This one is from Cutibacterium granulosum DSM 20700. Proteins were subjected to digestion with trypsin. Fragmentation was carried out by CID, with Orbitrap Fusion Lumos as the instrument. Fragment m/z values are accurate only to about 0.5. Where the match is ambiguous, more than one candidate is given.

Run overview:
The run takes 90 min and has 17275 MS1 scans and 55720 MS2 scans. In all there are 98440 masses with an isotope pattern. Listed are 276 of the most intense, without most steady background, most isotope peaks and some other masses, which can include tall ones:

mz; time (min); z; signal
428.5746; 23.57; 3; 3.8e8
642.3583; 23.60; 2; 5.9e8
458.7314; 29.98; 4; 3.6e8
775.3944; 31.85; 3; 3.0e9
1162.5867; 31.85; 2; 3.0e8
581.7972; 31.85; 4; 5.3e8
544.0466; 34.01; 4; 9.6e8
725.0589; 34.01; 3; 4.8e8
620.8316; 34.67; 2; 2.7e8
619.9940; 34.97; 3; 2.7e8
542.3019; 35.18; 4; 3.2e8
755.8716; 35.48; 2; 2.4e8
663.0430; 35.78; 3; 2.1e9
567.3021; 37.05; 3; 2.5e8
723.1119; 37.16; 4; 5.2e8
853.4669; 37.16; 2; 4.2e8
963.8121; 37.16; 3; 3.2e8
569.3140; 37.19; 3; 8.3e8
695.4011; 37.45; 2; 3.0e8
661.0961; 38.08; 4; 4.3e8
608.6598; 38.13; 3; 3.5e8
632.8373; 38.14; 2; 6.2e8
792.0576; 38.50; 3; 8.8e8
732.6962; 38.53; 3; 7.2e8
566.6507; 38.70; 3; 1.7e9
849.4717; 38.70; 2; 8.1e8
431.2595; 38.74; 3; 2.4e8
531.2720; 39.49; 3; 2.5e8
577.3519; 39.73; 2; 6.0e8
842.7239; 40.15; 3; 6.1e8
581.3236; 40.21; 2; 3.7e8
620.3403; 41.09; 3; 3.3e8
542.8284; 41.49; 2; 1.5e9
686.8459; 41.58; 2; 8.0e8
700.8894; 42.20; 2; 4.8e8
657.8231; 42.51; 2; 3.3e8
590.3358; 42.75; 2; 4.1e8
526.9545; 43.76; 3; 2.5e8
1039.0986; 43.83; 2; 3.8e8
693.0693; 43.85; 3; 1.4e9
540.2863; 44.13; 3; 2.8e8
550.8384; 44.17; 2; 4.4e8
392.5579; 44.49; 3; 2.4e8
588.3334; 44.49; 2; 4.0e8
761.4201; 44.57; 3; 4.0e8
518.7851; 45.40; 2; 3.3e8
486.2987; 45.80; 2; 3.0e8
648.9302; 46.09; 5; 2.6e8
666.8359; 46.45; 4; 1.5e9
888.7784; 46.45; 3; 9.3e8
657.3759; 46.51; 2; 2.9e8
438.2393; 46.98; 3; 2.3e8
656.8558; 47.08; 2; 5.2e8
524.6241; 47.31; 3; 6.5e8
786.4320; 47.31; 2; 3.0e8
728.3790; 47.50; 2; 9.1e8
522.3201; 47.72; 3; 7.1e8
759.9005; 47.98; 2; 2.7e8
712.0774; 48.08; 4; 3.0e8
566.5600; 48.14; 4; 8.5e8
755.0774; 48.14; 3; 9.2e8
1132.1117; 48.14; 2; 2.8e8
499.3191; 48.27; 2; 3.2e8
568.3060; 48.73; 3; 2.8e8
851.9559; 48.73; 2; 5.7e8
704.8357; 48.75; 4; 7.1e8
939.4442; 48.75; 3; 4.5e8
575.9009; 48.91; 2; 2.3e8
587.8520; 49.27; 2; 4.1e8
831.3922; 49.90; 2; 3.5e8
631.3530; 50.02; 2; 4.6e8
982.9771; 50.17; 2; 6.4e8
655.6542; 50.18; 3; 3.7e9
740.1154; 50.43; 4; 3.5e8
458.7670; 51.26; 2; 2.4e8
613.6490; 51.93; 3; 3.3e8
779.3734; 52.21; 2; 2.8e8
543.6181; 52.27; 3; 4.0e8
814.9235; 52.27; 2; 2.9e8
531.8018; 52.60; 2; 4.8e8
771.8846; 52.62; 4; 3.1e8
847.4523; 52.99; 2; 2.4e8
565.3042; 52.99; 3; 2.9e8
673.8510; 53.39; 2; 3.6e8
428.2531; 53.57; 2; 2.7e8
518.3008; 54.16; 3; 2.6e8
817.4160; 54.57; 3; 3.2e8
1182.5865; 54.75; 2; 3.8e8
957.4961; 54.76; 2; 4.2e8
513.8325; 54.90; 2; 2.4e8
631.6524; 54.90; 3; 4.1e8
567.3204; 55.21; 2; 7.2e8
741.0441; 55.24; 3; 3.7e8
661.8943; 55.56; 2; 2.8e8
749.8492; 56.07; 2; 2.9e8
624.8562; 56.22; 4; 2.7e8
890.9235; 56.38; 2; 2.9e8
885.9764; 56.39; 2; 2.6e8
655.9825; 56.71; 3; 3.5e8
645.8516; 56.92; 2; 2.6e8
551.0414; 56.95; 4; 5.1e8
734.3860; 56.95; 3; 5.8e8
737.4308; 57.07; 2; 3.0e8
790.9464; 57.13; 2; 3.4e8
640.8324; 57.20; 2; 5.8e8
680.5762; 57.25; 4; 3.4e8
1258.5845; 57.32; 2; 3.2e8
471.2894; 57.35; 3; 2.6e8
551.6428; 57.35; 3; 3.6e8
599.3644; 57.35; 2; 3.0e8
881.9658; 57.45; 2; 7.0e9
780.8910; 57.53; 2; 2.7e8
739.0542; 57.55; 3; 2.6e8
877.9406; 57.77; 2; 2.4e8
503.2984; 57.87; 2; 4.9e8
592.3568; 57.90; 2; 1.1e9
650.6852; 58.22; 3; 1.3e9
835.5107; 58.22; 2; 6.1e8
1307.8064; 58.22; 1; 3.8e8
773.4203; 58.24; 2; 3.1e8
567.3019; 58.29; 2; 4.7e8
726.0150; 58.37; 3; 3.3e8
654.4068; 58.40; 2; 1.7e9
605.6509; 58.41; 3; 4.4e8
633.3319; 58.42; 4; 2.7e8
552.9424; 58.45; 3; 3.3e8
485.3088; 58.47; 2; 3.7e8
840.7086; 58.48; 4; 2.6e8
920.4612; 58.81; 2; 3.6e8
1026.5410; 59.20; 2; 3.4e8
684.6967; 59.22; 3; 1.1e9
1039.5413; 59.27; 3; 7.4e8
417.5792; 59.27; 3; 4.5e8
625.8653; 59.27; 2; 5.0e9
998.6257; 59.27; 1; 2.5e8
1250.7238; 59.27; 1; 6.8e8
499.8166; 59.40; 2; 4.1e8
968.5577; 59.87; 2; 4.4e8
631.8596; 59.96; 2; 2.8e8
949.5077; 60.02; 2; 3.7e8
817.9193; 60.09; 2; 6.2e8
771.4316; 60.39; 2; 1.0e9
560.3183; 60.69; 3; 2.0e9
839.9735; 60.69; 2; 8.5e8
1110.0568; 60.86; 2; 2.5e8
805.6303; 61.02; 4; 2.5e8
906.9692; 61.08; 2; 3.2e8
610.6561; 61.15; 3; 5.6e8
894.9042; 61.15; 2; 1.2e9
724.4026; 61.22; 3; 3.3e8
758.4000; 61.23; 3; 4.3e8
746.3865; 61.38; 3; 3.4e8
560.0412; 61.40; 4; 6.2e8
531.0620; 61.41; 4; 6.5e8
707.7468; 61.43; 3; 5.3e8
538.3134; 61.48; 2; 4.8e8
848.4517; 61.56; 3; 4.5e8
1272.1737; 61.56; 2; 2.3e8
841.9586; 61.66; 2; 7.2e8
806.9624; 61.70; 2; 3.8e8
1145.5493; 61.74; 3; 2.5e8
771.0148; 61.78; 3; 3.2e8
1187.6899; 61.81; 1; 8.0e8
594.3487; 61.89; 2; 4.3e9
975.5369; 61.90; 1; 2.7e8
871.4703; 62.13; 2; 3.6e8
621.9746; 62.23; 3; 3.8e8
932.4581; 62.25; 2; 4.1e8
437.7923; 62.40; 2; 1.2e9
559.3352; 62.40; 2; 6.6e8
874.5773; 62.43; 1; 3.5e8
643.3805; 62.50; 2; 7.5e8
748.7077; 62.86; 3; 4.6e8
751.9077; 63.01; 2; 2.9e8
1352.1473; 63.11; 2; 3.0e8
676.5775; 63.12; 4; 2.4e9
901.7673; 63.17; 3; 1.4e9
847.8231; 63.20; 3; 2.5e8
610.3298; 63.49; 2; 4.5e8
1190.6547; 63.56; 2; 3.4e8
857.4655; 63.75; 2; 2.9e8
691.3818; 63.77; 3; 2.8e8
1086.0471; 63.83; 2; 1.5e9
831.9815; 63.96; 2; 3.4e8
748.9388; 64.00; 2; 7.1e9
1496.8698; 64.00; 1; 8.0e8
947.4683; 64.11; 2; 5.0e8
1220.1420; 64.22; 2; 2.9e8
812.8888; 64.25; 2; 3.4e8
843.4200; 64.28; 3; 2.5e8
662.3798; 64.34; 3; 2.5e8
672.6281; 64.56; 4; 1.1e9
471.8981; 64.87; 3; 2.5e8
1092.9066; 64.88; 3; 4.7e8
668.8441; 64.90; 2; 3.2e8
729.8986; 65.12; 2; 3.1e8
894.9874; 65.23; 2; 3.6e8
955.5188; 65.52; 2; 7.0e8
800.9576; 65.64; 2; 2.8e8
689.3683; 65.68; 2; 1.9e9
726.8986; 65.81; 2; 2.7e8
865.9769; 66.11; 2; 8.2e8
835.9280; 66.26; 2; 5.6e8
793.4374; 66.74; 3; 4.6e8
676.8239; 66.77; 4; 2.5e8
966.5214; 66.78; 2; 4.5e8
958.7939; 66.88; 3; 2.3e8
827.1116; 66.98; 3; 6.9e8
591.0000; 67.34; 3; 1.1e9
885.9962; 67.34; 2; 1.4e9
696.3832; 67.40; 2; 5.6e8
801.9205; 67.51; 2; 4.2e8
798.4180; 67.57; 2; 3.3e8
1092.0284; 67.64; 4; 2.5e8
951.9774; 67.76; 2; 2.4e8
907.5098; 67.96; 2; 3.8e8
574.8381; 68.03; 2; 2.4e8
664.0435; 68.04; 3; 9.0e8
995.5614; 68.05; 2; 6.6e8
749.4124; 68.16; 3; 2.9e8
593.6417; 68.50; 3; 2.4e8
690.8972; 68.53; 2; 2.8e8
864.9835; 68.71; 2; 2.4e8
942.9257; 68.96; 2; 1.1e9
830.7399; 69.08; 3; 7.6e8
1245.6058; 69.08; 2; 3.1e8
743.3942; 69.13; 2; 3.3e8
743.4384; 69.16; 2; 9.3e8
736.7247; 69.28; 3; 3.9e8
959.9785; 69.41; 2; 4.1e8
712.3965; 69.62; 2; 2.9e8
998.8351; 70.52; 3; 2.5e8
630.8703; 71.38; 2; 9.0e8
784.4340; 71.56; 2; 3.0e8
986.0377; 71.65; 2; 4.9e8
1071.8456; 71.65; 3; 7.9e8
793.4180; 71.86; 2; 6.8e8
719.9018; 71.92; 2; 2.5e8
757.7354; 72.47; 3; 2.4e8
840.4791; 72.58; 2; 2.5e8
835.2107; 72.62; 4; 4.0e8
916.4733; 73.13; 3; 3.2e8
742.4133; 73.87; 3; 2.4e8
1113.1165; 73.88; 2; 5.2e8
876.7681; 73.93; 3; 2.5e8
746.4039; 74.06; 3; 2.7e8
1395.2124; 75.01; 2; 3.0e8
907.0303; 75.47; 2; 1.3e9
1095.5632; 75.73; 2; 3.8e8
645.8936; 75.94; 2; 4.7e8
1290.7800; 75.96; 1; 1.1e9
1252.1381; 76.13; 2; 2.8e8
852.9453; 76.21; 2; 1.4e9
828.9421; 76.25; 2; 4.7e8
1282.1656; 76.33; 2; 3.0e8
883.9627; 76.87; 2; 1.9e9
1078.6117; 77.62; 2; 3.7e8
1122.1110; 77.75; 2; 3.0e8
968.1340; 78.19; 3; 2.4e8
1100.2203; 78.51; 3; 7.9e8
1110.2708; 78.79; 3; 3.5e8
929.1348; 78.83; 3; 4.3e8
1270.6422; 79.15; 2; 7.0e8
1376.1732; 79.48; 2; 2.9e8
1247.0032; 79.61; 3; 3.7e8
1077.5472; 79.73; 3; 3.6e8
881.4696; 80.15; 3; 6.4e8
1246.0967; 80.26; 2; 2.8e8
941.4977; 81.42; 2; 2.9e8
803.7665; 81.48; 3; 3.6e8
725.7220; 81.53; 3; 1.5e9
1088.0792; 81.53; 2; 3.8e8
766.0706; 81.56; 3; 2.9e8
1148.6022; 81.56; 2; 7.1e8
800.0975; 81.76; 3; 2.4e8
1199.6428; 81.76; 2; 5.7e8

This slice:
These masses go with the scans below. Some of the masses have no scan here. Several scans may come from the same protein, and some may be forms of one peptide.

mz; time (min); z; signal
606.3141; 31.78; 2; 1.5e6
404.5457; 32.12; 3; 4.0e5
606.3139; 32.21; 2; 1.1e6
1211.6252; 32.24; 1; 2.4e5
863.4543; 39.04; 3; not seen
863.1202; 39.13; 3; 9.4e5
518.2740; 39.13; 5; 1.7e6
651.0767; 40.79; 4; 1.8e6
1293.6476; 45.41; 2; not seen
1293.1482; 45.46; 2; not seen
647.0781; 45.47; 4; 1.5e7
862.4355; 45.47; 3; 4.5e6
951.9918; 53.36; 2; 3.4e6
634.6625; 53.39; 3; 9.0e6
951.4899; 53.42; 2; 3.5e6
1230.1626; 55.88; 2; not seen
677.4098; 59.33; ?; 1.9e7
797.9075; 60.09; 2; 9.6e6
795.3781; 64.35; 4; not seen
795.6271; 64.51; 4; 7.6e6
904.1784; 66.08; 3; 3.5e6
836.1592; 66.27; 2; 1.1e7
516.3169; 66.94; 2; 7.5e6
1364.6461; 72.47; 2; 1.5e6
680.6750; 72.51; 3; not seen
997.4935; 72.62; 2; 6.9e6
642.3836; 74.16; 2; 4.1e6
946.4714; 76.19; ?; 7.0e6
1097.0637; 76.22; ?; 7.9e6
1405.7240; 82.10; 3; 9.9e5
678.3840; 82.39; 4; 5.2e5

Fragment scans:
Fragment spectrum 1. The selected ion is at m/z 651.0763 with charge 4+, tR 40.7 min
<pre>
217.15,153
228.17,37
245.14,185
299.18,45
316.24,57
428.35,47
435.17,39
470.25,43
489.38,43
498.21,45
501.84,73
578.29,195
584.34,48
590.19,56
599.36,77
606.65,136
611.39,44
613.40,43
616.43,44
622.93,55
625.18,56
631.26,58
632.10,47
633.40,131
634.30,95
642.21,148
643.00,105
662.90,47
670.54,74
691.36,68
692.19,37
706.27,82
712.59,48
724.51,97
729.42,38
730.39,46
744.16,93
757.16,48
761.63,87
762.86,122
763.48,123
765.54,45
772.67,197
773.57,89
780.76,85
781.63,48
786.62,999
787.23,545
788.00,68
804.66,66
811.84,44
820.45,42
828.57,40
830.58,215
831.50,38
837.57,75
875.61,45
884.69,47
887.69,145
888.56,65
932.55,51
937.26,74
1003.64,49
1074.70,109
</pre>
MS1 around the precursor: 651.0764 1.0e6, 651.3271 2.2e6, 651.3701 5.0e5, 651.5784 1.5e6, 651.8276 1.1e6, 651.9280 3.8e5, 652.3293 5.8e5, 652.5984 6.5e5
Proposed sequence: LMAGNELVTEGFKPGQVGSSAM[+15.9949]PHK (very high)
From: Adenylosuccinate lyase (L860_00625, A0A9X5LUK2)
Assigned peaks: a(2) (217.15) | b(2) (245.14) | b(3) (316.24) | y(12)(2+) (606.65) | b(6) (616.43) | y(13)(2+) (670.54) | b(7) (729.42) | y(14)(2+) or y(21)(3+) (744.16) | y(22)(3+) (762.86) | y(15)(2+) (772.67) | y(23)(3+) (786.62) | y(8) (830.58) | y(8) isotope (831.50) | y(17)(2+) (887.69) | y(18)(2+) (937.26)

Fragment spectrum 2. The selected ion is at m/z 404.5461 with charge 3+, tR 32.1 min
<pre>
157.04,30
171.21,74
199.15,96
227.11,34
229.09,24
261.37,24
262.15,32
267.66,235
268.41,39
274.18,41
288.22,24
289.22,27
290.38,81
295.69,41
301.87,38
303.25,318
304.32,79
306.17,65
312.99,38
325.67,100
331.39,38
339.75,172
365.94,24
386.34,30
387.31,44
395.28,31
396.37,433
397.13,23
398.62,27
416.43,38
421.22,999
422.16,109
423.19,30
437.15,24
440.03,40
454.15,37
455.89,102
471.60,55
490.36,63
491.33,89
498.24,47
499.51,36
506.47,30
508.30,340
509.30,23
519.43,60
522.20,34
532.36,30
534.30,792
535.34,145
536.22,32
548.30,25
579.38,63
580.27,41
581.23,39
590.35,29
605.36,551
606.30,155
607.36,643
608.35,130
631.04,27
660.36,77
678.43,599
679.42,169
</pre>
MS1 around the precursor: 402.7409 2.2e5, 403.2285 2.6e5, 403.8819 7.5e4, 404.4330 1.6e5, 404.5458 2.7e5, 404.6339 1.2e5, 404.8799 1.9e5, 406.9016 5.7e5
Proposed sequence: EHAVAVALDMR (very high)
From: Adenylosuccinate lyase (L860_00625, A0A9X5LUK2)
Assigned peaks: y(4)(2+) (267.66) | y(2)-H2O (288.22) | y(2)-NH3 (289.22) | y(5)(2+) (303.25) | y(2) (306.17) | b(7)(2+) (339.75) | b(8)(2+) (396.37) | y(3) (421.22) | y(3) isotope (422.16) | b(5) (508.30) | b(5) isotope (509.30) | y(4) (534.30) | y(4) isotope (535.34) | y(5) (605.36) | y(5) isotope (606.30) | b(6) (607.36) | b(6) isotope (608.35) | b(7) (678.43) | b(7) isotope (679.42)

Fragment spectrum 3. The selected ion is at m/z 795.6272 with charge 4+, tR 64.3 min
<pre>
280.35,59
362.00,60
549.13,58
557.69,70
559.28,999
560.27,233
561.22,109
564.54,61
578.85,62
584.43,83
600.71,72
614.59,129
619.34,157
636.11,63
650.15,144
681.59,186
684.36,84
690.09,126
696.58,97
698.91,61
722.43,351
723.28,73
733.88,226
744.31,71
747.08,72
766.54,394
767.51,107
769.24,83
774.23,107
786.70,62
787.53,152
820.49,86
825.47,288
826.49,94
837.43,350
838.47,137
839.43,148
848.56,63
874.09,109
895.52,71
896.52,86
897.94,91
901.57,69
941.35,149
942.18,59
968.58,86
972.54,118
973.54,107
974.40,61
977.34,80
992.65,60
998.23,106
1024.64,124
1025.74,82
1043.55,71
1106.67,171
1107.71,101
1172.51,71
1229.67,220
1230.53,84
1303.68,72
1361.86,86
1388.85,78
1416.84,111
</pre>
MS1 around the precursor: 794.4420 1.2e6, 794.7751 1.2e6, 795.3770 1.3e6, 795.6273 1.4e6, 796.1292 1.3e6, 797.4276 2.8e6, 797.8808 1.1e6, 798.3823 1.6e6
Proposed sequence: LAETGHDYVGLAASVPHYLSEMDYPDATR selected as M+1 (high)
From: PAC2 family protein (H641_01341, U1GJD6)
Assigned peaks: y(5)(2+) (280.35) | y(6)(2+) (362.00) | y(5) (559.28) | y(5) isotope (560.27) | b(11)(2+) (578.85) | b(12)(2+) (614.59) | b(13)(2+) (650.15) | b(14)-H2O(2+) (684.36) | y(6) (722.43) | y(6) isotope (723.28) | b(15)-H2O(2+) (733.88) | y(7)-NH3 (820.49) | y(7) (837.43) | y(7) isotope (838.47) | y(16)(2+) or b(18)(2+) (941.35) | y(8) or b(9)-H2O (968.58) | b(19)(2+) (998.23) | b(10) (1043.55) | b(26)(2+) (1416.84)

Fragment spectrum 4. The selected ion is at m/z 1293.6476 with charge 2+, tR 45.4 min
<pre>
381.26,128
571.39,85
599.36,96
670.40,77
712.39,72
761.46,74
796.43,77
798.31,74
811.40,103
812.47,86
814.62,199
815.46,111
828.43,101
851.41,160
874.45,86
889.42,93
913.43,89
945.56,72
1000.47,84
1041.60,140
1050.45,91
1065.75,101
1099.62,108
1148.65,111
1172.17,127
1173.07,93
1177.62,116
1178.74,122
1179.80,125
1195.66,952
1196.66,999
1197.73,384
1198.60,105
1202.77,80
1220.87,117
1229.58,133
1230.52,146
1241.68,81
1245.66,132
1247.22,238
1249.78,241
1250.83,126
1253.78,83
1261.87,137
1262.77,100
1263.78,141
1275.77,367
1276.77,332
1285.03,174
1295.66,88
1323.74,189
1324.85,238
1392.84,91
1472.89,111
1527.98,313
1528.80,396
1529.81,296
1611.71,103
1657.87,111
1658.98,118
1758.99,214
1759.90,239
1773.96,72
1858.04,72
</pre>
Proposed sequence: LMAGNELVTEGFKPGQ[+0.9840]VGSSAMPHK (moderate)
From: Adenylosuccinate lyase (L860_00625, A0A9X5LUK2), if the peptide is right
Assigned peaks: y(3) (381.26) | b(6)-NH3 (599.36) | y(6) (670.40) | b(7)-NH3 (712.39) | y(8)-H2O (796.43) | b(8)-NH3 (811.40) | y(8) (814.62) | y(8) isotope (815.46) | b(8) (828.43) | y(9) (913.43) | b(10)-NH3 (1041.60) | y(11) (1099.62) | y(12)-H2O (1178.74) | y(12) (1196.66) | y(12) isotope (1197.73) | b(24)(2+) (1220.87) | b(12)-NH3 (1245.66) | parent-H2O(2+) (1285.03) | y(13) (1324.85) | b(15)-NH3 (1527.98) | y(15) (1528.80) | y(15) isotope (1529.81) | y(16) (1657.87) | y(16) isotope (1658.98) | y(17) (1758.99) | y(17) isotope (1759.90) | y(18) (1858.04)

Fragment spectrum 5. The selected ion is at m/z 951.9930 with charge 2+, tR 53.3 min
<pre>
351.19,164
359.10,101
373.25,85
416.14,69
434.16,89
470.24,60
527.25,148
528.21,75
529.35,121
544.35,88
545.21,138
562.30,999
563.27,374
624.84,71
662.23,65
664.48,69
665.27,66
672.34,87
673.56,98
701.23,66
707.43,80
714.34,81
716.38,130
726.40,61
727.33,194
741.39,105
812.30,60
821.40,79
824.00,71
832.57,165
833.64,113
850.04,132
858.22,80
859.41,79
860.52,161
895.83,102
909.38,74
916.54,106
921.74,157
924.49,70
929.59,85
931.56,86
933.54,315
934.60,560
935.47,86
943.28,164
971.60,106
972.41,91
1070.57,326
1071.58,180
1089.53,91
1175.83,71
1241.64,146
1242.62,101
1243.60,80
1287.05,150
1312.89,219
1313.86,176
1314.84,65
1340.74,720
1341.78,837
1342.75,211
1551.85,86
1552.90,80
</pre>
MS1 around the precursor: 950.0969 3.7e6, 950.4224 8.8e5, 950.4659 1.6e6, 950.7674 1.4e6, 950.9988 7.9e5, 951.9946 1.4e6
Proposed sequence: WASRPEMLVGNVPNFGK selected as M+1 (very high)
From: PAC2 family protein (H641_01341, U1GJD6)
Assigned peaks: y(3) (351.19) | y(5)-H2O (544.35) | y(5)-NH3 (545.21) | y(5) (562.30) | y(5) isotope (563.27) | y(13)(2+) (701.23) | b(6) (727.33) | y(8) (832.57) | y(8) isotope (833.64) | y(9) (931.56) | b(8) (971.60) | b(9) (1070.57) | b(9) isotope (1071.58) | y(11) (1175.83) | b(11) (1241.64) | b(11) isotope (1242.62) | b(12) (1340.74) | b(14) (1551.85) | b(14) isotope (1552.90)

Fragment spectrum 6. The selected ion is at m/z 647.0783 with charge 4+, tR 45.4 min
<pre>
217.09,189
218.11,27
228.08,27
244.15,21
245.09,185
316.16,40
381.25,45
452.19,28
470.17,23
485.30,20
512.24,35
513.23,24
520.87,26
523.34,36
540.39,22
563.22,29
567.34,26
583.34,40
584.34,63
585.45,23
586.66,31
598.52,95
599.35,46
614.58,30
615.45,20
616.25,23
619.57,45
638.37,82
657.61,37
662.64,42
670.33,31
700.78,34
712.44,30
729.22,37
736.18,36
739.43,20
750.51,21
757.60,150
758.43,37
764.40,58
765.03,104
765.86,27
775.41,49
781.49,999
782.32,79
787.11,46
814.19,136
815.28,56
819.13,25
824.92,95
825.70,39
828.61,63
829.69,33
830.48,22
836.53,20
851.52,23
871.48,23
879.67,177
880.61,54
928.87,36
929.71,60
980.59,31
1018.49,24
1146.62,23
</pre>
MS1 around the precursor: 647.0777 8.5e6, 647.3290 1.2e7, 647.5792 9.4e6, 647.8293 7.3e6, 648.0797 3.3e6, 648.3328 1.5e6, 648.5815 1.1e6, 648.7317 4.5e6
Compared with scan 1, the neutral mass is about 15.99 Da lighter. Shared peaks include scan 1's b(2), b(3) and b(6). Moved by the same mass, divided by the ion's charge: that scan's y(12)(2+) to 598.52, y(17)(2+) to 879.67, y(23)(3+) to 781.49.
Proposed sequence: LMAGNELVTEGFKPGQVGSSAMPHK (very high)
From: Adenylosuccinate lyase (L860_00625, A0A9X5LUK2)
Assigned peaks: a(2) (217.09) | b(2) (245.09) | b(3) (316.16) | y(3) (381.25) | y(4) (512.24) | y(5) (583.34) | y(12)(2+) (598.52) | b(6) (616.25) | y(6) (670.33) | y(7)-H2O (739.43) | y(22)(3+) or y(7) (757.60) | y(23)(3+) (781.49) | y(8) or b(24)(3+) (814.19) | y(24)(3+) (824.92) | y(17)(2+) (879.67)

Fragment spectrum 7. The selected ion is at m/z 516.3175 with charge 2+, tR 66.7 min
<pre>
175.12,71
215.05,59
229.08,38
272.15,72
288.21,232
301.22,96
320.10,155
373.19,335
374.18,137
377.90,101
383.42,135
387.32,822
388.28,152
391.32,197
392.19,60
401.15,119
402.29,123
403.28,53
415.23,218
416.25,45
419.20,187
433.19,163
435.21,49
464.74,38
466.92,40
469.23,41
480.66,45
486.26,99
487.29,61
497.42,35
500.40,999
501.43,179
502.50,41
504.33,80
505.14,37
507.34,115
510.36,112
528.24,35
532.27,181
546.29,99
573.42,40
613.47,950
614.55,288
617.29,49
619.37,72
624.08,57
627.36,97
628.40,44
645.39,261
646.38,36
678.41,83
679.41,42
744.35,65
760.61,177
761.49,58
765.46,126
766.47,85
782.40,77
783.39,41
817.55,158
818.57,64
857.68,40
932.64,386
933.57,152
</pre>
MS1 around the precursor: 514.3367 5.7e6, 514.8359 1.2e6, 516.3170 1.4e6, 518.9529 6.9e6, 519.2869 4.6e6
Proposed sequence: VN[+0.9840]GFLIVLR (very high)
From: Adenylosuccinate lyase (L860_00625, A0A9X5LUK2)
Assigned peaks: y(1) (175.12) | b(2) (215.05) | b(3) (272.15) | y(2) (288.21) | y(3) (387.32) | y(3) isotope (388.28) | b(4)-H2O (401.15) | b(4)-NH3 (402.29) | b(4) (419.20) | y(8)(2+) (466.92) | y(4) (500.40) | y(4) isotope (501.43) | a(5) (504.33) | parent-H2O(2+) (507.34) | b(5) (532.27) | y(5) (613.47) | y(5) isotope (614.55) | b(6)-H2O (627.36) | b(6) (645.39) | b(6) isotope (646.38) | b(7) (744.35) | y(6) (760.61) | y(6) isotope (761.49) | y(7) (817.55) | y(7) isotope (818.57) | b(8) (857.68) | y(8) (932.64) | y(8) isotope (933.57)

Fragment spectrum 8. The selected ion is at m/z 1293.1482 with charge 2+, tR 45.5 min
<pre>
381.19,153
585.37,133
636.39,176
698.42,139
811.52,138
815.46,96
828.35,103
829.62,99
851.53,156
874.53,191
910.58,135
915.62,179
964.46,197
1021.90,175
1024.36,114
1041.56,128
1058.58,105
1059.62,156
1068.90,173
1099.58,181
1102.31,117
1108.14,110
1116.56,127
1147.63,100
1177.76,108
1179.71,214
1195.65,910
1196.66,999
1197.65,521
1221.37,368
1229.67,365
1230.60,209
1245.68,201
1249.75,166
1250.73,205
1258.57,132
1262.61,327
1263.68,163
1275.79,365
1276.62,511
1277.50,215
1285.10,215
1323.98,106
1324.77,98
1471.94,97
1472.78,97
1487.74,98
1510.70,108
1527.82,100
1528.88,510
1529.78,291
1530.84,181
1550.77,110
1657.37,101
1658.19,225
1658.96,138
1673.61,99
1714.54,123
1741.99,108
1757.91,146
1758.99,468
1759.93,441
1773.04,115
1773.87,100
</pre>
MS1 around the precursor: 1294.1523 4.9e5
Proposed sequence: LMAGNELVTEGFKPGQVGSSAMPHK (high)
From: Adenylosuccinate lyase (L860_00625, A0A9X5LUK2)
Assigned peaks: y(3) (381.19) | b(8)-NH3 (811.52) | b(8) (828.35) | y(10) or b(10)-NH3 (1041.56) | b(10) (1058.58) | y(12) (1195.65) | b(12)-NH3 (1245.68) | b(12) (1262.61) | b(12) isotope (1263.68) | b(14) (1487.74) | y(15)-NH3 (1510.70) | y(15) (1527.82) | y(17) (1757.91)

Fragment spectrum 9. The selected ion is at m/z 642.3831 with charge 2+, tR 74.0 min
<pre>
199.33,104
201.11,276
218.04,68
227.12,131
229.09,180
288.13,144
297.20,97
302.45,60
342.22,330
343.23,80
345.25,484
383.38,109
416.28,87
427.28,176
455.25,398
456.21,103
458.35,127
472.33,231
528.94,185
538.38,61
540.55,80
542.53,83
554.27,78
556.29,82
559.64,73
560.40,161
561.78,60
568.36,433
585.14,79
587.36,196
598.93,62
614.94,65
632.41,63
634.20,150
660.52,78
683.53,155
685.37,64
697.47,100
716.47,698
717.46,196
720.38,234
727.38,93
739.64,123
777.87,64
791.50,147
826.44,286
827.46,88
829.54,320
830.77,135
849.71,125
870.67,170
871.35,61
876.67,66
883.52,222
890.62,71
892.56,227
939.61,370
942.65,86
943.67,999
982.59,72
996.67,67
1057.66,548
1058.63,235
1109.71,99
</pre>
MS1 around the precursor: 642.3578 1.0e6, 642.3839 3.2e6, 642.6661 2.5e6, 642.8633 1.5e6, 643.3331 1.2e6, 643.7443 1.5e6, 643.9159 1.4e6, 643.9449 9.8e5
Proposed sequence: IIDLIEELGIR (very high)
From: PAC2 family protein (H641_01341, U1GJD6)
Assigned peaks: a(2) (199.33) | b(2) (227.12) | y(2) (288.13) | b(3) (342.22) | y(3) (345.25) | a(4) (427.28) | b(4) (455.25) | b(4) isotope (456.21) | y(4) (458.35) | b(5) (568.36) | y(5) (587.36) | b(6) (697.47) | y(6) (716.47) | y(6) isotope (717.46) | b(7) (826.44) | b(7) isotope (827.46) | y(7) (829.54) | b(8) (939.61) | y(8) (942.65) | b(9) (996.67) | y(9) (1057.66) | y(9) isotope (1058.63) | b(10) (1109.71)

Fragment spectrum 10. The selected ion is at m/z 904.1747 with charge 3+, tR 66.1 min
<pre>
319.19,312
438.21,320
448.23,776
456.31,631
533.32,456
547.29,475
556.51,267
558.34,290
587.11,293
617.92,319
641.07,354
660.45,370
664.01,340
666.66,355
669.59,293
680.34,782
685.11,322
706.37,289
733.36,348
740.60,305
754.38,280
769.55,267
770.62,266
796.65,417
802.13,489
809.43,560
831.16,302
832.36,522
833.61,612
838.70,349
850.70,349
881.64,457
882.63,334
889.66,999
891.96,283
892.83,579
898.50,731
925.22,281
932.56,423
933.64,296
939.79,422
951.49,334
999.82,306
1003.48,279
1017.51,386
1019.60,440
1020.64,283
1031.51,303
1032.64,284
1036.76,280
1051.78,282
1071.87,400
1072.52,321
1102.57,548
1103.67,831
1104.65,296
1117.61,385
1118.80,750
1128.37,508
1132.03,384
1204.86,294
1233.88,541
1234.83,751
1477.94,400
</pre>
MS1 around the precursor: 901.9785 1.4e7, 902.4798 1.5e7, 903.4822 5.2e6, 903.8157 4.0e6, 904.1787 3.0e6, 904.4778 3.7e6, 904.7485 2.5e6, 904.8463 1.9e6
Proposed sequence: TLIGAIHQVTGLC[+57.0215]LPTHGLAVAAGAIR (high)
From: PAC2 family protein (H641_01341, U1GJD6)
Assigned peaks: b(5) (456.31) | y(6) (558.34) | b(7) (706.37) | y(15)(2+) (754.38) | b(16)(2+) (838.70) | y(18)(2+) (889.66) | y(20)(2+) (1003.48) | y(21)(2+) (1071.87) | y(22)(2+) (1128.37) | b(12) (1204.86) | y(13) (1233.88) | b(14) (1477.94)

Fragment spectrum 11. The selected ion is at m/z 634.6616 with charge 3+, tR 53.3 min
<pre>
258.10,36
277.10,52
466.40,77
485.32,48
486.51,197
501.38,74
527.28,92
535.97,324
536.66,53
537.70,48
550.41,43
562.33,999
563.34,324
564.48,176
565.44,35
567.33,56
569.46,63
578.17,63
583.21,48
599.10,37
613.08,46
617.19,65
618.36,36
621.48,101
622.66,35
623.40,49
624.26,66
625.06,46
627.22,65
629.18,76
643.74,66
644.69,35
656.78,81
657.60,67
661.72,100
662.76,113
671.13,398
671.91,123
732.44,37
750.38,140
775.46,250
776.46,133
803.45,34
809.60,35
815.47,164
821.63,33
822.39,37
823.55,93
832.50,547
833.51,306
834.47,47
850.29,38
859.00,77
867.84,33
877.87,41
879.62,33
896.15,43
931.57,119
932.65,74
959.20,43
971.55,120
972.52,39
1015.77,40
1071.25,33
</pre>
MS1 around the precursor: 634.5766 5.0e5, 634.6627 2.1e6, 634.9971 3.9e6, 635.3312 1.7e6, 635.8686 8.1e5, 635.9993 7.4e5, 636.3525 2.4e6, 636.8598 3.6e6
Proposed sequence: WASRPEMLVGNVPNFGK (very high)
From: PAC2 family protein (H641_01341, U1GJD6)
Assigned peaks: b(2) (258.10) | y(9)(2+) (466.40) | b(8)(2+) (486.51) | b(4) (501.38) | b(9)(2+) (535.97) | y(5) (562.33) | y(5) isotope (563.34) | b(11)(2+) (621.48) | b(12)(2+) (671.13) | y(7) (775.46) | y(8)-NH3 (815.47) | y(8) (832.50) | y(8) isotope (833.51) | y(9) (931.57) | y(9) isotope (932.65) | b(8) (971.55) | b(8) isotope (972.52)

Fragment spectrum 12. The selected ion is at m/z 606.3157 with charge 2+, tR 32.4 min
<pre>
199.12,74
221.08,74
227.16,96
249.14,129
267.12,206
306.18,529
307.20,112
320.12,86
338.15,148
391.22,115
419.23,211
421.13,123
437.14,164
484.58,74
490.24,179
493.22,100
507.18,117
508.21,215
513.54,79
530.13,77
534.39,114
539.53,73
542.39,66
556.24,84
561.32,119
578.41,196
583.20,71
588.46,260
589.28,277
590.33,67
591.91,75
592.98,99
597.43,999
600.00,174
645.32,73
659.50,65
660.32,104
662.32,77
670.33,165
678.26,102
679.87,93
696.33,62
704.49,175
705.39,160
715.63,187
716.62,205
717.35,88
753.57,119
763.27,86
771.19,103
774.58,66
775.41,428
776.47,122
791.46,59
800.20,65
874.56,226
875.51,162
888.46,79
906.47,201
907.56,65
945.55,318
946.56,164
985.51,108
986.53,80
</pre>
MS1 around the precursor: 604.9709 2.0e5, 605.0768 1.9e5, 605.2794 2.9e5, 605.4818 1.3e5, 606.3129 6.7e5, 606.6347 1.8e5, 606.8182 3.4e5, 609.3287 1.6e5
The same neutral mass as scan 2, in a different charge state and at about the same time. Recurring here: scan 2's b(5), b(7), y(2), y(3) and y(4).
Proposed sequence: EHAVAVALDMR (very high)
From: Adenylosuccinate lyase (L860_00625, A0A9X5LUK2)
Assigned peaks: b(2)-H2O (249.14) | b(2) (267.12) | y(2) (306.18) | b(3)-H2O (320.12) | b(3) (338.15) | b(4)-H2O (419.23) | y(3) (421.13) | b(4) (437.14) | b(5)-H2O (490.24) | b(5) (508.21) | y(4) (534.39) | b(6)-H2O (589.28) | parent-H2O(2+) (597.43) | b(7)-H2O (660.32) | b(7) (678.26) | y(6) (704.49) | y(7) (775.41) | y(7) isotope (776.47) | b(8) (791.46) | y(8) (874.56) | y(8) isotope (875.51) | b(9)-H2O (888.46) | b(9) (906.47) | b(9) isotope (907.56) | y(9) (945.55) | y(9) isotope (946.56)

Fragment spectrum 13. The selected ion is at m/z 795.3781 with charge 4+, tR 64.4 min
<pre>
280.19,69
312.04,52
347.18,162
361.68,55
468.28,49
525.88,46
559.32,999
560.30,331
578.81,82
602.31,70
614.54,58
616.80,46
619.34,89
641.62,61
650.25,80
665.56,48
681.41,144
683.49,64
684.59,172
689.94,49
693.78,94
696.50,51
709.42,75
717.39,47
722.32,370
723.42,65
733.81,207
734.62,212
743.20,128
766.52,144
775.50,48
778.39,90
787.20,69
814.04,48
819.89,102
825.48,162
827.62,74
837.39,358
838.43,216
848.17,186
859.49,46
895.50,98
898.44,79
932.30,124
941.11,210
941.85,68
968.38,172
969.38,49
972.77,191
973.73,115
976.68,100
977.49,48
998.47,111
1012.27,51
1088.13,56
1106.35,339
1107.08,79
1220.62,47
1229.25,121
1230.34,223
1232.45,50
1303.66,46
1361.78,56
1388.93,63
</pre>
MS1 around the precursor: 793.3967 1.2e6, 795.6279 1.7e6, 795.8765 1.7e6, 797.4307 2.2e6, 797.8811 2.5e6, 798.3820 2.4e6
Proposed sequence: LAETGHDYVGLAASVPHYLSEMDYPDATR (high)
From: PAC2 family protein (H641_01341, U1GJD6)
Assigned peaks: y(5)(2+) (280.19) | y(3) (347.18) | y(6)(2+) (361.68) | y(5) (559.32) | y(5) isotope (560.30) | b(11)(2+) (578.81) | b(13)(2+) (650.25) | b(14)-H2O(2+) (684.59) | b(14)(2+) (693.78) | y(6) (722.32) | y(6) isotope (723.42) | b(15)-H2O(2+) (733.81) | b(15)(2+) (743.20) | b(23)(3+) (819.89) | y(7) (837.39) | y(7) isotope (838.43) | y(14)(2+) (848.17) | y(16)(2+) (941.11) | y(8) (968.38) | y(8) isotope (969.38) | y(17)(2+) (976.68) | b(19)(2+) (998.47) | y(20)-H2O(2+) (1088.13) | b(21)(2+) (1106.35) | b(23)(2+) (1229.25)

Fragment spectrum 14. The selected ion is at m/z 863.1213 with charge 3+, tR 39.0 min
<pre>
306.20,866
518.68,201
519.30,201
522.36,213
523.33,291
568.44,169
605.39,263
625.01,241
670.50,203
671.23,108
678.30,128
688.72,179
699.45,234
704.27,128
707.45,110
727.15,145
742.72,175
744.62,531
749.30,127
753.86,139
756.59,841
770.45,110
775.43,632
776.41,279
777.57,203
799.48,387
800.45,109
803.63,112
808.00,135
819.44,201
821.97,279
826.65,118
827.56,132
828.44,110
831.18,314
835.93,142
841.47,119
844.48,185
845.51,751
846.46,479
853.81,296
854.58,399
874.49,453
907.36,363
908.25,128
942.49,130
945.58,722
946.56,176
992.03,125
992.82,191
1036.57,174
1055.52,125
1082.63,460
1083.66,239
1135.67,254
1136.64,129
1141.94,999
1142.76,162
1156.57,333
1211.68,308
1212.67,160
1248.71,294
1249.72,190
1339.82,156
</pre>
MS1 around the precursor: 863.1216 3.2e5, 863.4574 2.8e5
Relative to scan 12, this peptide measures about 1375.73 Da heavier. The peaks in common include scan 12's y(2), y(7), y(8) and y(9).
Proposed sequence: AGVGREEAHEVIKEHAVAVALDMR (very high)
From: Adenylosuccinate lyase (L860_00625, A0A9X5LUK2)
Assigned peaks: y(2) (306.20) | b(11)(2+) (568.44) | y(5) (605.39) | b(12)(2+) (625.01) | y(12)(2+) (670.50) | b(7) (699.45) | y(13)(2+) (727.15) | b(14)-H2O(2+) (744.62) | b(8) (770.45) | y(7) (775.43) | b(15)(2+) (821.97) | y(8) (874.49) | b(17)(2+) or b(9) (907.36) | b(18)(2+) (942.49) | y(9) (945.58) | y(9) isotope (946.56) | b(19)(2+) (992.03) | b(10) (1036.57) | y(10) (1082.63) | y(10) isotope (1083.66) | b(11) (1135.67) | b(11) isotope (1136.64) | b(22)(2+) (1141.94) | y(11) (1211.68) | y(11) isotope (1212.67) | b(12) (1248.71) | b(12) isotope (1249.72) | y(12) (1339.82)

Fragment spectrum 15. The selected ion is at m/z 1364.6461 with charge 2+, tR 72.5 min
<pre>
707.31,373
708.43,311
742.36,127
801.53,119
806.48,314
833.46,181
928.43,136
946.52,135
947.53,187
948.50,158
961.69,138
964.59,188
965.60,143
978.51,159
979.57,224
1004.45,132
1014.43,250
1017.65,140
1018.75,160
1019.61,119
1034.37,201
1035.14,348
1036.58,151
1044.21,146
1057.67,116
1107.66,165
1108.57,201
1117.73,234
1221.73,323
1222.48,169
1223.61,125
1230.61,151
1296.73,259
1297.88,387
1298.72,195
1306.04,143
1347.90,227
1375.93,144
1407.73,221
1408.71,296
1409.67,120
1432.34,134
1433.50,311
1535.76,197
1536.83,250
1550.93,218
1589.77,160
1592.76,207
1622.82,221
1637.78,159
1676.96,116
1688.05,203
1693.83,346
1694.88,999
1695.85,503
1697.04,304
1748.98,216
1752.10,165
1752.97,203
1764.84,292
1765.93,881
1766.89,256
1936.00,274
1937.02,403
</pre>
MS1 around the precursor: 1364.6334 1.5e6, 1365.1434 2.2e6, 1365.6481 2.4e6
Proposed sequence: GYLTMVEGLAGTQWNEGDVSC[+57.0215]SVVR (high)
From: Adenylosuccinate lyase (L860_00625, A0A9X5LUK2)
Assigned peaks: y(6) (707.31) | y(7) (806.48) | b(8)-H2O (833.46) | b(9)-H2O (946.52) | b(9) (964.59) | b(9) isotope (965.60) | y(9) (978.51) | b(10)-H2O (1017.65) | y(10) (1107.66) | y(11) (1221.73) | y(12) (1407.73) | y(13) (1535.76) | y(15) (1693.83) | y(16) (1764.84)

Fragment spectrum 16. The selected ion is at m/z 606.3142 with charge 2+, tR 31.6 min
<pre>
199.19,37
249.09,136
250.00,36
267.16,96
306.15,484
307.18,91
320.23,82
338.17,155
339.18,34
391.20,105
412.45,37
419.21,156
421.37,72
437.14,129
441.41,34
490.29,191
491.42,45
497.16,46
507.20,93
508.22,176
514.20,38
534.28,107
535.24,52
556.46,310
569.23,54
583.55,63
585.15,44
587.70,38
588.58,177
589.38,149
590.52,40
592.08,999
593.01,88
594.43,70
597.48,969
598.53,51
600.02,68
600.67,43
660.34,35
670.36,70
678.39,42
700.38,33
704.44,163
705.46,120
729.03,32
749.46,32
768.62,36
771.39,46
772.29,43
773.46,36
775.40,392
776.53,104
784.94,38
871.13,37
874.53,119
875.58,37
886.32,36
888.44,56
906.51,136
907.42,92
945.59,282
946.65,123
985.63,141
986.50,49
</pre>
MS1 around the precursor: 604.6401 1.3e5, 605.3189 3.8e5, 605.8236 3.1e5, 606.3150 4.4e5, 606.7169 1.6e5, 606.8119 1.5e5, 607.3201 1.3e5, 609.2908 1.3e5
The same neutral mass as scan 2, in a different charge state. The peaks in common include that scan's b(5), b(7), y(2) and y(4).
Proposed sequence: EHAVAVALDMR (very high)
From: Adenylosuccinate lyase (L860_00625, A0A9X5LUK2)
Assigned peaks: b(2)-H2O (249.09) | b(2) (267.16) | y(2) (306.15) | b(3)-H2O (320.23) | b(3) (338.17) | b(4)-H2O (419.21) | b(4) (437.14) | b(5)-H2O (490.29) | b(5)-H2O isotope (491.42) | b(5) (508.22) | y(4) (534.28) | parent-H2O(2+) (597.48) | b(7)-H2O (660.34) | b(7) (678.39) | y(6) (704.44) | y(7) (775.40) | y(7) isotope (776.53) | y(8) (874.53) | y(8) isotope (875.58) | b(9)-H2O (888.44) | b(9) (906.51) | b(9) isotope (907.42) | y(9) (945.59) | y(9) isotope (946.65)

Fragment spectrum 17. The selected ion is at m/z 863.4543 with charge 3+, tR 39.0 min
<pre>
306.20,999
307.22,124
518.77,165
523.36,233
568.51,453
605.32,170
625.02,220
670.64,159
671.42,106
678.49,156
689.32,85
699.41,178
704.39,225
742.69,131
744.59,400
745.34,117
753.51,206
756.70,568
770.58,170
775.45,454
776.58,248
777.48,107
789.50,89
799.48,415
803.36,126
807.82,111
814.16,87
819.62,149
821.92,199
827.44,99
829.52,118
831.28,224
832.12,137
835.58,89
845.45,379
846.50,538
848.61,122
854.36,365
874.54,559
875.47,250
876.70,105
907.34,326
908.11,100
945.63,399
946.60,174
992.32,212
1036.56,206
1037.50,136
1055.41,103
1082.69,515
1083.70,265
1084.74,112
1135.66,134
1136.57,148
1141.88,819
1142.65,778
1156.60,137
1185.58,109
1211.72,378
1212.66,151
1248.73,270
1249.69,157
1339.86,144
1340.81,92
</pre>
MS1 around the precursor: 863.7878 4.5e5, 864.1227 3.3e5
Proposed sequence: AGVGREEAHEVIKEHAVAVALDMR selected as M+1 (very high)
From: Adenylosuccinate lyase (L860_00625, A0A9X5LUK2)
Assigned peaks: y(2) (306.20) | b(10)(2+) (518.77) | b(11)(2+) (568.51) | y(5) (605.32) | b(12)(2+) (625.02) | y(12)(2+) (670.64) | b(7) (699.41) | y(6) (704.39) | b(14)-H2O(2+) (744.59) | b(14)(2+) (753.51) | b(8) (770.58) | y(7) (775.45) | b(15)(2+) (821.92) | b(16)-H2O(2+) (848.61) | y(8) (874.54) | y(8) isotope (875.47) | b(17)(2+) (907.34) | y(9) (945.63) | y(9) isotope (946.60) | b(19)(2+) (992.32) | b(10) (1036.56) | b(10) isotope (1037.50) | y(10) (1082.69) | y(10) isotope (1083.70) | b(11) (1135.66) | b(22)(2+) (1141.88) | y(11) (1211.72) | y(11) isotope (1212.66) | b(12) (1248.73) | b(12) isotope (1249.69) | y(12) (1339.86) | y(12) isotope (1340.81)

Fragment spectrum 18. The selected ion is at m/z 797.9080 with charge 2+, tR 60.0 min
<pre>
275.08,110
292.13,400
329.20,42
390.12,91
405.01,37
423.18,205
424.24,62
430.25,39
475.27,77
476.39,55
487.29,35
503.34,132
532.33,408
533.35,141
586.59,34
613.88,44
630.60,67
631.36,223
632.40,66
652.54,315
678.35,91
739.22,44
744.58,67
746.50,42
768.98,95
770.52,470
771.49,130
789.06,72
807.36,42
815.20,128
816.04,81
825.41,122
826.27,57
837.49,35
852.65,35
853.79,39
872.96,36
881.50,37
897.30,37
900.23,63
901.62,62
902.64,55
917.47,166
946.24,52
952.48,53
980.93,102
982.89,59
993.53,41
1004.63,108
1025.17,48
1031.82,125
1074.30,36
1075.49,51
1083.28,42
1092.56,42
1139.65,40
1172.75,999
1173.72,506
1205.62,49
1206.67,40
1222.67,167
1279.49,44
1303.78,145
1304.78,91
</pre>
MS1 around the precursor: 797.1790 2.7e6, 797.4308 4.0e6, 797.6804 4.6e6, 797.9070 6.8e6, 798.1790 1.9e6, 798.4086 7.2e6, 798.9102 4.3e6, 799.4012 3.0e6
Proposed sequence: YQMPASFPAVLSQR (very high)
From: PAC2 family protein (H641_01341, U1GJD6)
Assigned peaks: b(2)-NH3 (275.08) | b(2) (292.13) | y(3) (390.12) | b(3) (423.18) | b(3) isotope (424.24) | y(4) (503.34) | y(12)(2+) (652.54) | b(6) (678.35) | y(7) (770.52) | y(7) isotope (771.49) | parent-H2O(2+) (789.06) | b(7)-H2O (807.36) | b(7) (825.41) | b(7) isotope (826.27) | y(8) (917.47) | b(9) (993.53) | y(9) (1004.63) | b(10)-NH3 (1075.49) | b(10) (1092.56) | y(11) (1172.75) | y(11) isotope (1173.72) | b(11) (1205.62) | b(11) isotope (1206.67) | y(12) (1303.78) | y(12) isotope (1304.78)

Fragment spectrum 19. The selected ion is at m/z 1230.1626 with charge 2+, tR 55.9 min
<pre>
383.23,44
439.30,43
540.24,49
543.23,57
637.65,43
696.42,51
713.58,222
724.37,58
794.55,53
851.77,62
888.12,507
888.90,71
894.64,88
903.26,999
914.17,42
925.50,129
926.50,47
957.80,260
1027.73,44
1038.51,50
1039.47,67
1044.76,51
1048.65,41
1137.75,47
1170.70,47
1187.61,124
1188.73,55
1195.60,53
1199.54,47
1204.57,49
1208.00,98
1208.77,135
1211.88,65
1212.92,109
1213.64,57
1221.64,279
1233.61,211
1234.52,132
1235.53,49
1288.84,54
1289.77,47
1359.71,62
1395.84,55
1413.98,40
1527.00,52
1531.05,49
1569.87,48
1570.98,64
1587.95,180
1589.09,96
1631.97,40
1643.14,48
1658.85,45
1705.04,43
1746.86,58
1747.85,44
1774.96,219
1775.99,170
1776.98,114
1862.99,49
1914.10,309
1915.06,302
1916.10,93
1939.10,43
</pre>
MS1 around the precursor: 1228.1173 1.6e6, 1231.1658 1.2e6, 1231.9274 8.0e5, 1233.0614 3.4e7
Proposed sequence: [-17.0265]-QTIITDSIPMATPHTRPVQITR (low)
From: PAC2 family protein (H641_01341, U1GJD6), if the peptide is right
Assigned peaks: b(4) (439.30) | b(5) (540.24) | y(6)-NH3 (696.42) | y(6) (713.58) | b(7)-H2O (724.37) | y(16)(2+) (903.26) | b(11)-NH3 (1137.75) | y(10)-NH3 (1187.61) | y(10)-NH3 isotope (1188.73) | y(10) (1204.57) | y(11)-NH3 (1288.84) | y(11)-NH3 isotope (1289.77) | y(12)-NH3 (1359.71) | y(14)-NH3 (1587.95) | y(14)-NH3 isotope (1589.09) | b(16) (1746.86) | b(16) isotope (1747.85)

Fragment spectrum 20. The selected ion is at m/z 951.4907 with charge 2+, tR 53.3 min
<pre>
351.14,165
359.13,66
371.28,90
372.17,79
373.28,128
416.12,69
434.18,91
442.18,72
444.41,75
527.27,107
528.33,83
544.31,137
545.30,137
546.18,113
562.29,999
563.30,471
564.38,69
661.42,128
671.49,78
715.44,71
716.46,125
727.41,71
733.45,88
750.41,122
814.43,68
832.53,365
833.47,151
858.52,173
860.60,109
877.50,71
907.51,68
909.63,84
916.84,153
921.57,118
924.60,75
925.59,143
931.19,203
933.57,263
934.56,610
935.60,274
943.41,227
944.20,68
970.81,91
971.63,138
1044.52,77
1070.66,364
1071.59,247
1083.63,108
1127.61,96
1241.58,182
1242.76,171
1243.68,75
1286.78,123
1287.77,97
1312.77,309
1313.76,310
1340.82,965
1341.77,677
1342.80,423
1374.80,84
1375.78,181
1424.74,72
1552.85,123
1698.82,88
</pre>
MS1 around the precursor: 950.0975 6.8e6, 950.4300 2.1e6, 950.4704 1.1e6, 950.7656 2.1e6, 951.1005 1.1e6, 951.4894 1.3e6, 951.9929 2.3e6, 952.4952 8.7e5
The same neutral mass as scan 11, at another charge and at about the same time. Recurring here: that scan's b(8), y(5) and y(8).
Proposed sequence: WASRPEMLVGNVPNFGK (very high)
From: PAC2 family protein (H641_01341, U1GJD6)
Assigned peaks: y(3) (351.14) | y(5)-H2O (544.31) | y(5)-NH3 (545.30) | y(5) (562.29) | y(5) isotope (563.30) | y(6) (661.42) | b(6) (727.41) | y(8) (832.53) | y(8) isotope (833.47) | b(7) (858.52) | b(8) (971.63) | y(10) (1044.52) | b(9) (1070.66) | b(9) isotope (1071.59) | b(10) (1127.61) | b(11) (1241.58) | b(11) isotope (1242.76) | y(12)-H2O (1286.78) | y(12)-H2O isotope (1287.77) | b(12) (1340.82) | b(12) isotope (1341.77) | b(15) (1698.82)

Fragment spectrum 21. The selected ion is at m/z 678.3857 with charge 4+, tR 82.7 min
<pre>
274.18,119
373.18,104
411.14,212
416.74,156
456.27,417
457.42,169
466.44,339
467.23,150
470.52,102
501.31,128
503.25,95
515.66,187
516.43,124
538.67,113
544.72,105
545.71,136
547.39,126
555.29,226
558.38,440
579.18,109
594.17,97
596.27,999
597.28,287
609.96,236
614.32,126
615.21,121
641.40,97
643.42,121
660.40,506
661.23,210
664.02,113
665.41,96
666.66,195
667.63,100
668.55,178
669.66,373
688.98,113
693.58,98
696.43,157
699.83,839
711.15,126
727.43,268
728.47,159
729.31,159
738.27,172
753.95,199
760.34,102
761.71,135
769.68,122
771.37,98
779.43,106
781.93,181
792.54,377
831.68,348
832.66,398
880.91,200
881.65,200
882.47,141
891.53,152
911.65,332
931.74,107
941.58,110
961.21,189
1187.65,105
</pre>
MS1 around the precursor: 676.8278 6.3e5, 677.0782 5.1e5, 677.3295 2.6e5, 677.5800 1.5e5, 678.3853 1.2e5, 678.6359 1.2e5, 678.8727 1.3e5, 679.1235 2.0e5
Proposed sequence: QAVEADVHVVGVSSLAAGHLTLVPALR selected as M+1 (high)
From: methylmalonyl-CoA mutase (H641_07687, U1GFN7)
Assigned peaks: b(4)-NH3 (411.14) | y(4) (456.27) | y(4) isotope (457.42) | y(5) (555.29) | b(6)-H2O (596.27) | b(6)-H2O isotope (597.28) | y(12)(2+) or b(19)(3+) (609.96) | b(6) (614.32) | y(13)(2+) or y(20)(3+) (666.66) | y(6) (668.55) | y(21)(3+) (699.83) | y(23)(3+) (761.71) | b(16)(2+) (781.93) | y(17)(2+) (831.68) | y(18)(2+) (880.91) | b(12)-NH3 (1187.65)

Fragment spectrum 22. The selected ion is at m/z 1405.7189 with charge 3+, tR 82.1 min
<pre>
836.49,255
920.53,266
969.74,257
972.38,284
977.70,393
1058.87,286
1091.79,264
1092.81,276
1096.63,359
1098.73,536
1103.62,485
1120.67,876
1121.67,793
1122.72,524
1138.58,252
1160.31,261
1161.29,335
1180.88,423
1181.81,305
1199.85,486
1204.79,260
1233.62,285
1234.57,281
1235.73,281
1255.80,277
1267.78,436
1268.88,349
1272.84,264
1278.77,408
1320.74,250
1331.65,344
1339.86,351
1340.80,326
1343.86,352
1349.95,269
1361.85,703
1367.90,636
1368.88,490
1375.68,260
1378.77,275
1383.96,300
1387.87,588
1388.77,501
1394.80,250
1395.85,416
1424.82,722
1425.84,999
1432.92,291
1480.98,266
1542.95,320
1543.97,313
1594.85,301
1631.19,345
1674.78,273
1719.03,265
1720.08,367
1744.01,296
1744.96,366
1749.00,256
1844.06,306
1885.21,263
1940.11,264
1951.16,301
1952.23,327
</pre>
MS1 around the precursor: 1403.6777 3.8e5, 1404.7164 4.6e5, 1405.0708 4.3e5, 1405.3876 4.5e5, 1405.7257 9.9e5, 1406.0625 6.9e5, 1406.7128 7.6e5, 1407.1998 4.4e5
Proposed sequence: RVALPDAFYAVDGMFETFLTILAEFGAFPAVIDAELHR selected as M+2 (high)
From: Adenylosuccinate lyase (L860_00625, A0A9X5LUK2)
Assigned peaks: y(7)-NH3 or y(15)(2+) (836.49) | y(10) (1120.67) | y(11) (1267.78) | y(11) isotope (1268.88) | y(12)-H2O (1320.74) | b(13) (1375.68) | y(13)-NH3 (1378.77) | y(13) (1395.85) | y(14) (1542.95) | y(14) isotope (1543.97)

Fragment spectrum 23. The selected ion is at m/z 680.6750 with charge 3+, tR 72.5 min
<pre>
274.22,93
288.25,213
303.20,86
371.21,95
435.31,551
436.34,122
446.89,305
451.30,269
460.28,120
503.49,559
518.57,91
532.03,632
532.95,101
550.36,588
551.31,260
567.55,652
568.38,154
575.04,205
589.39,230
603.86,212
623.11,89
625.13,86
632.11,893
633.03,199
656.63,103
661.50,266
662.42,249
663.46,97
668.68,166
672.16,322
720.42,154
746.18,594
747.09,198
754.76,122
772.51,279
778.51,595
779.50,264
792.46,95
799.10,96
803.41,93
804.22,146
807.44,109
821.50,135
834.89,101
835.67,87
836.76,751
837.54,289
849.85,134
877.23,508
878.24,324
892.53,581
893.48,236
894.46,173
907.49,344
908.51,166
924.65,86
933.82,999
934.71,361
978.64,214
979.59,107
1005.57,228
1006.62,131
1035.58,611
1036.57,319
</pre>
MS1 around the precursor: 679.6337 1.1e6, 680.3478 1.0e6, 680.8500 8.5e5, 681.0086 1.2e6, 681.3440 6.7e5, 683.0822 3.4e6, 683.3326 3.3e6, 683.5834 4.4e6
Proposed sequence: HVDVPSADAIGAEVEDFLR (very high)
From: PAC2 family protein (H641_01341, U1GJD6)
Assigned peaks: y(2) (288.25) | y(3) (435.31) | y(3) isotope (436.34) | b(9)(2+) (446.89) | b(4) (451.30) | b(10)(2+) (503.49) | y(9)(2+) (518.57) | b(11)(2+) (532.03) | y(4) (550.36) | y(4) isotope (551.31) | b(12)(2+) (567.55) | y(10)(2+) (575.04) | b(13)(2+) (632.11) | b(15)(2+) (746.18) | y(6) (778.51) | y(6) isotope (779.50) | b(16)(2+) or b(8)-H2O (803.41) | b(8) (821.50) | b(17)(2+) (877.23) | b(9) (892.53) | b(9) isotope (893.48) | y(7) (907.49) | y(7) isotope (908.51) | b(18)-H2O(2+) (924.65) | b(18)(2+) (933.82) | y(8) (978.64) | y(8) isotope (979.59) | b(10) (1005.57) | b(10) isotope (1006.62) | y(9) (1035.58) | y(9) isotope (1036.57)

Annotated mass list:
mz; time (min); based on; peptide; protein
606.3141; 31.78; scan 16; EHAVAVALDMR; Adenylosuccinate lyase (A0A9X5LUK2)
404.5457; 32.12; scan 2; EHAVAVALDMR; Adenylosuccinate lyase (A0A9X5LUK2)
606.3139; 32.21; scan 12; EHAVAVALDMR; Adenylosuccinate lyase (A0A9X5LUK2)
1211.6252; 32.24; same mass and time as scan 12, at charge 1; EHAVAVALDMR; Adenylosuccinate lyase (A0A9X5LUK2)
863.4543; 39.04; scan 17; AGVGREEAHEVIKEHAVAVALDMR selected as M+1; Adenylosuccinate lyase (A0A9X5LUK2)
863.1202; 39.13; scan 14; AGVGREEAHEVIKEHAVAVALDMR; Adenylosuccinate lyase (A0A9X5LUK2)
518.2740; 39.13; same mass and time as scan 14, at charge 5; AGVGREEAHEVIKEHAVAVALDMR; Adenylosuccinate lyase (A0A9X5LUK2)
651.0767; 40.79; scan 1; LMAGNELVTEGFKPGQVGSSAM[+15.9949]PHK; Adenylosuccinate lyase (A0A9X5LUK2)
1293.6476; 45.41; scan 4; LMAGNELVTEGFKPGQ[+0.9840]VGSSAMPHK (uncertain); Adenylosuccinate lyase (A0A9X5LUK2), if the peptide is right
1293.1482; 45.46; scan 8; LMAGNELVTEGFKPGQVGSSAMPHK; Adenylosuccinate lyase (A0A9X5LUK2)
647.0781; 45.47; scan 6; LMAGNELVTEGFKPGQVGSSAMPHK; Adenylosuccinate lyase (A0A9X5LUK2)
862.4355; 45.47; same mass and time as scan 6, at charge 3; LMAGNELVTEGFKPGQVGSSAMPHK; Adenylosuccinate lyase (A0A9X5LUK2)
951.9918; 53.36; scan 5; WASRPEMLVGNVPNFGK selected as M+1; PAC2 family protein (U1GJD6)
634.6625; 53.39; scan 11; WASRPEMLVGNVPNFGK; PAC2 family protein (U1GJD6)
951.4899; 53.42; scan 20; WASRPEMLVGNVPNFGK; PAC2 family protein (U1GJD6)
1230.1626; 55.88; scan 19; [-17.0265]-QTIITDSIPMATPHTRPVQITR (uncertain); PAC2 family protein (U1GJD6), if the peptide is right
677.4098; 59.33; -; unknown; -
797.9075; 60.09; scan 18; YQMPASFPAVLSQR; PAC2 family protein (U1GJD6)
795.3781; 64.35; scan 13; LAETGHDYVGLAASVPHYLSEMDYPDATR; PAC2 family protein (U1GJD6)
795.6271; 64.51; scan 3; LAETGHDYVGLAASVPHYLSEMDYPDATR selected as M+1; PAC2 family protein (U1GJD6)
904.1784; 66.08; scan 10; TLIGAIHQVTGLC[+57.0215]LPTHGLAVAAGAIR; PAC2 family protein (U1GJD6)
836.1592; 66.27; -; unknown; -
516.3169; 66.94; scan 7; VN[+0.9840]GFLIVLR; Adenylosuccinate lyase (A0A9X5LUK2)
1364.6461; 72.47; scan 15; GYLTMVEGLAGTQWNEGDVSC[+57.0215]SVVR; Adenylosuccinate lyase (A0A9X5LUK2)
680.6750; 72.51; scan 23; HVDVPSADAIGAEVEDFLR; PAC2 family protein (U1GJD6)
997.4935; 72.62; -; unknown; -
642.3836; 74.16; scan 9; IIDLIEELGIR; PAC2 family protein (U1GJD6)
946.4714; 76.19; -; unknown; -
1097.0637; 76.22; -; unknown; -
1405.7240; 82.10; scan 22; RVALPDAFYAVDGMFETFLTILAEFGAFPAVIDAELHR selected as M+2; Adenylosuccinate lyase (A0A9X5LUK2)
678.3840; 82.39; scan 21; QAVEADVHVVGVSSLAAGHLTLVPALR selected as M+1; methylmalonyl-CoA mutase (U1GFN7)

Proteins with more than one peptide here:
- Scans 1, 2, 6, 7, 8, 12, 14, 15, 16, 17 and 22: 6 peptides of Adenylosuccinate lyase (L860_00625, A0A9X5LUK2). These scans cover residues 263-287, 296-367 and 384-407 of its 477 residues. Scan 4 may belong here too.
- Scans 3, 5, 9, 10, 11, 13, 18, 20 and 23: 6 peptides of PAC2 family protein (H641_01341, U1GJD6). These scans cover residues 119-129, 152-238 and 276-294 of its 385 residues. Scan 19 may belong here too.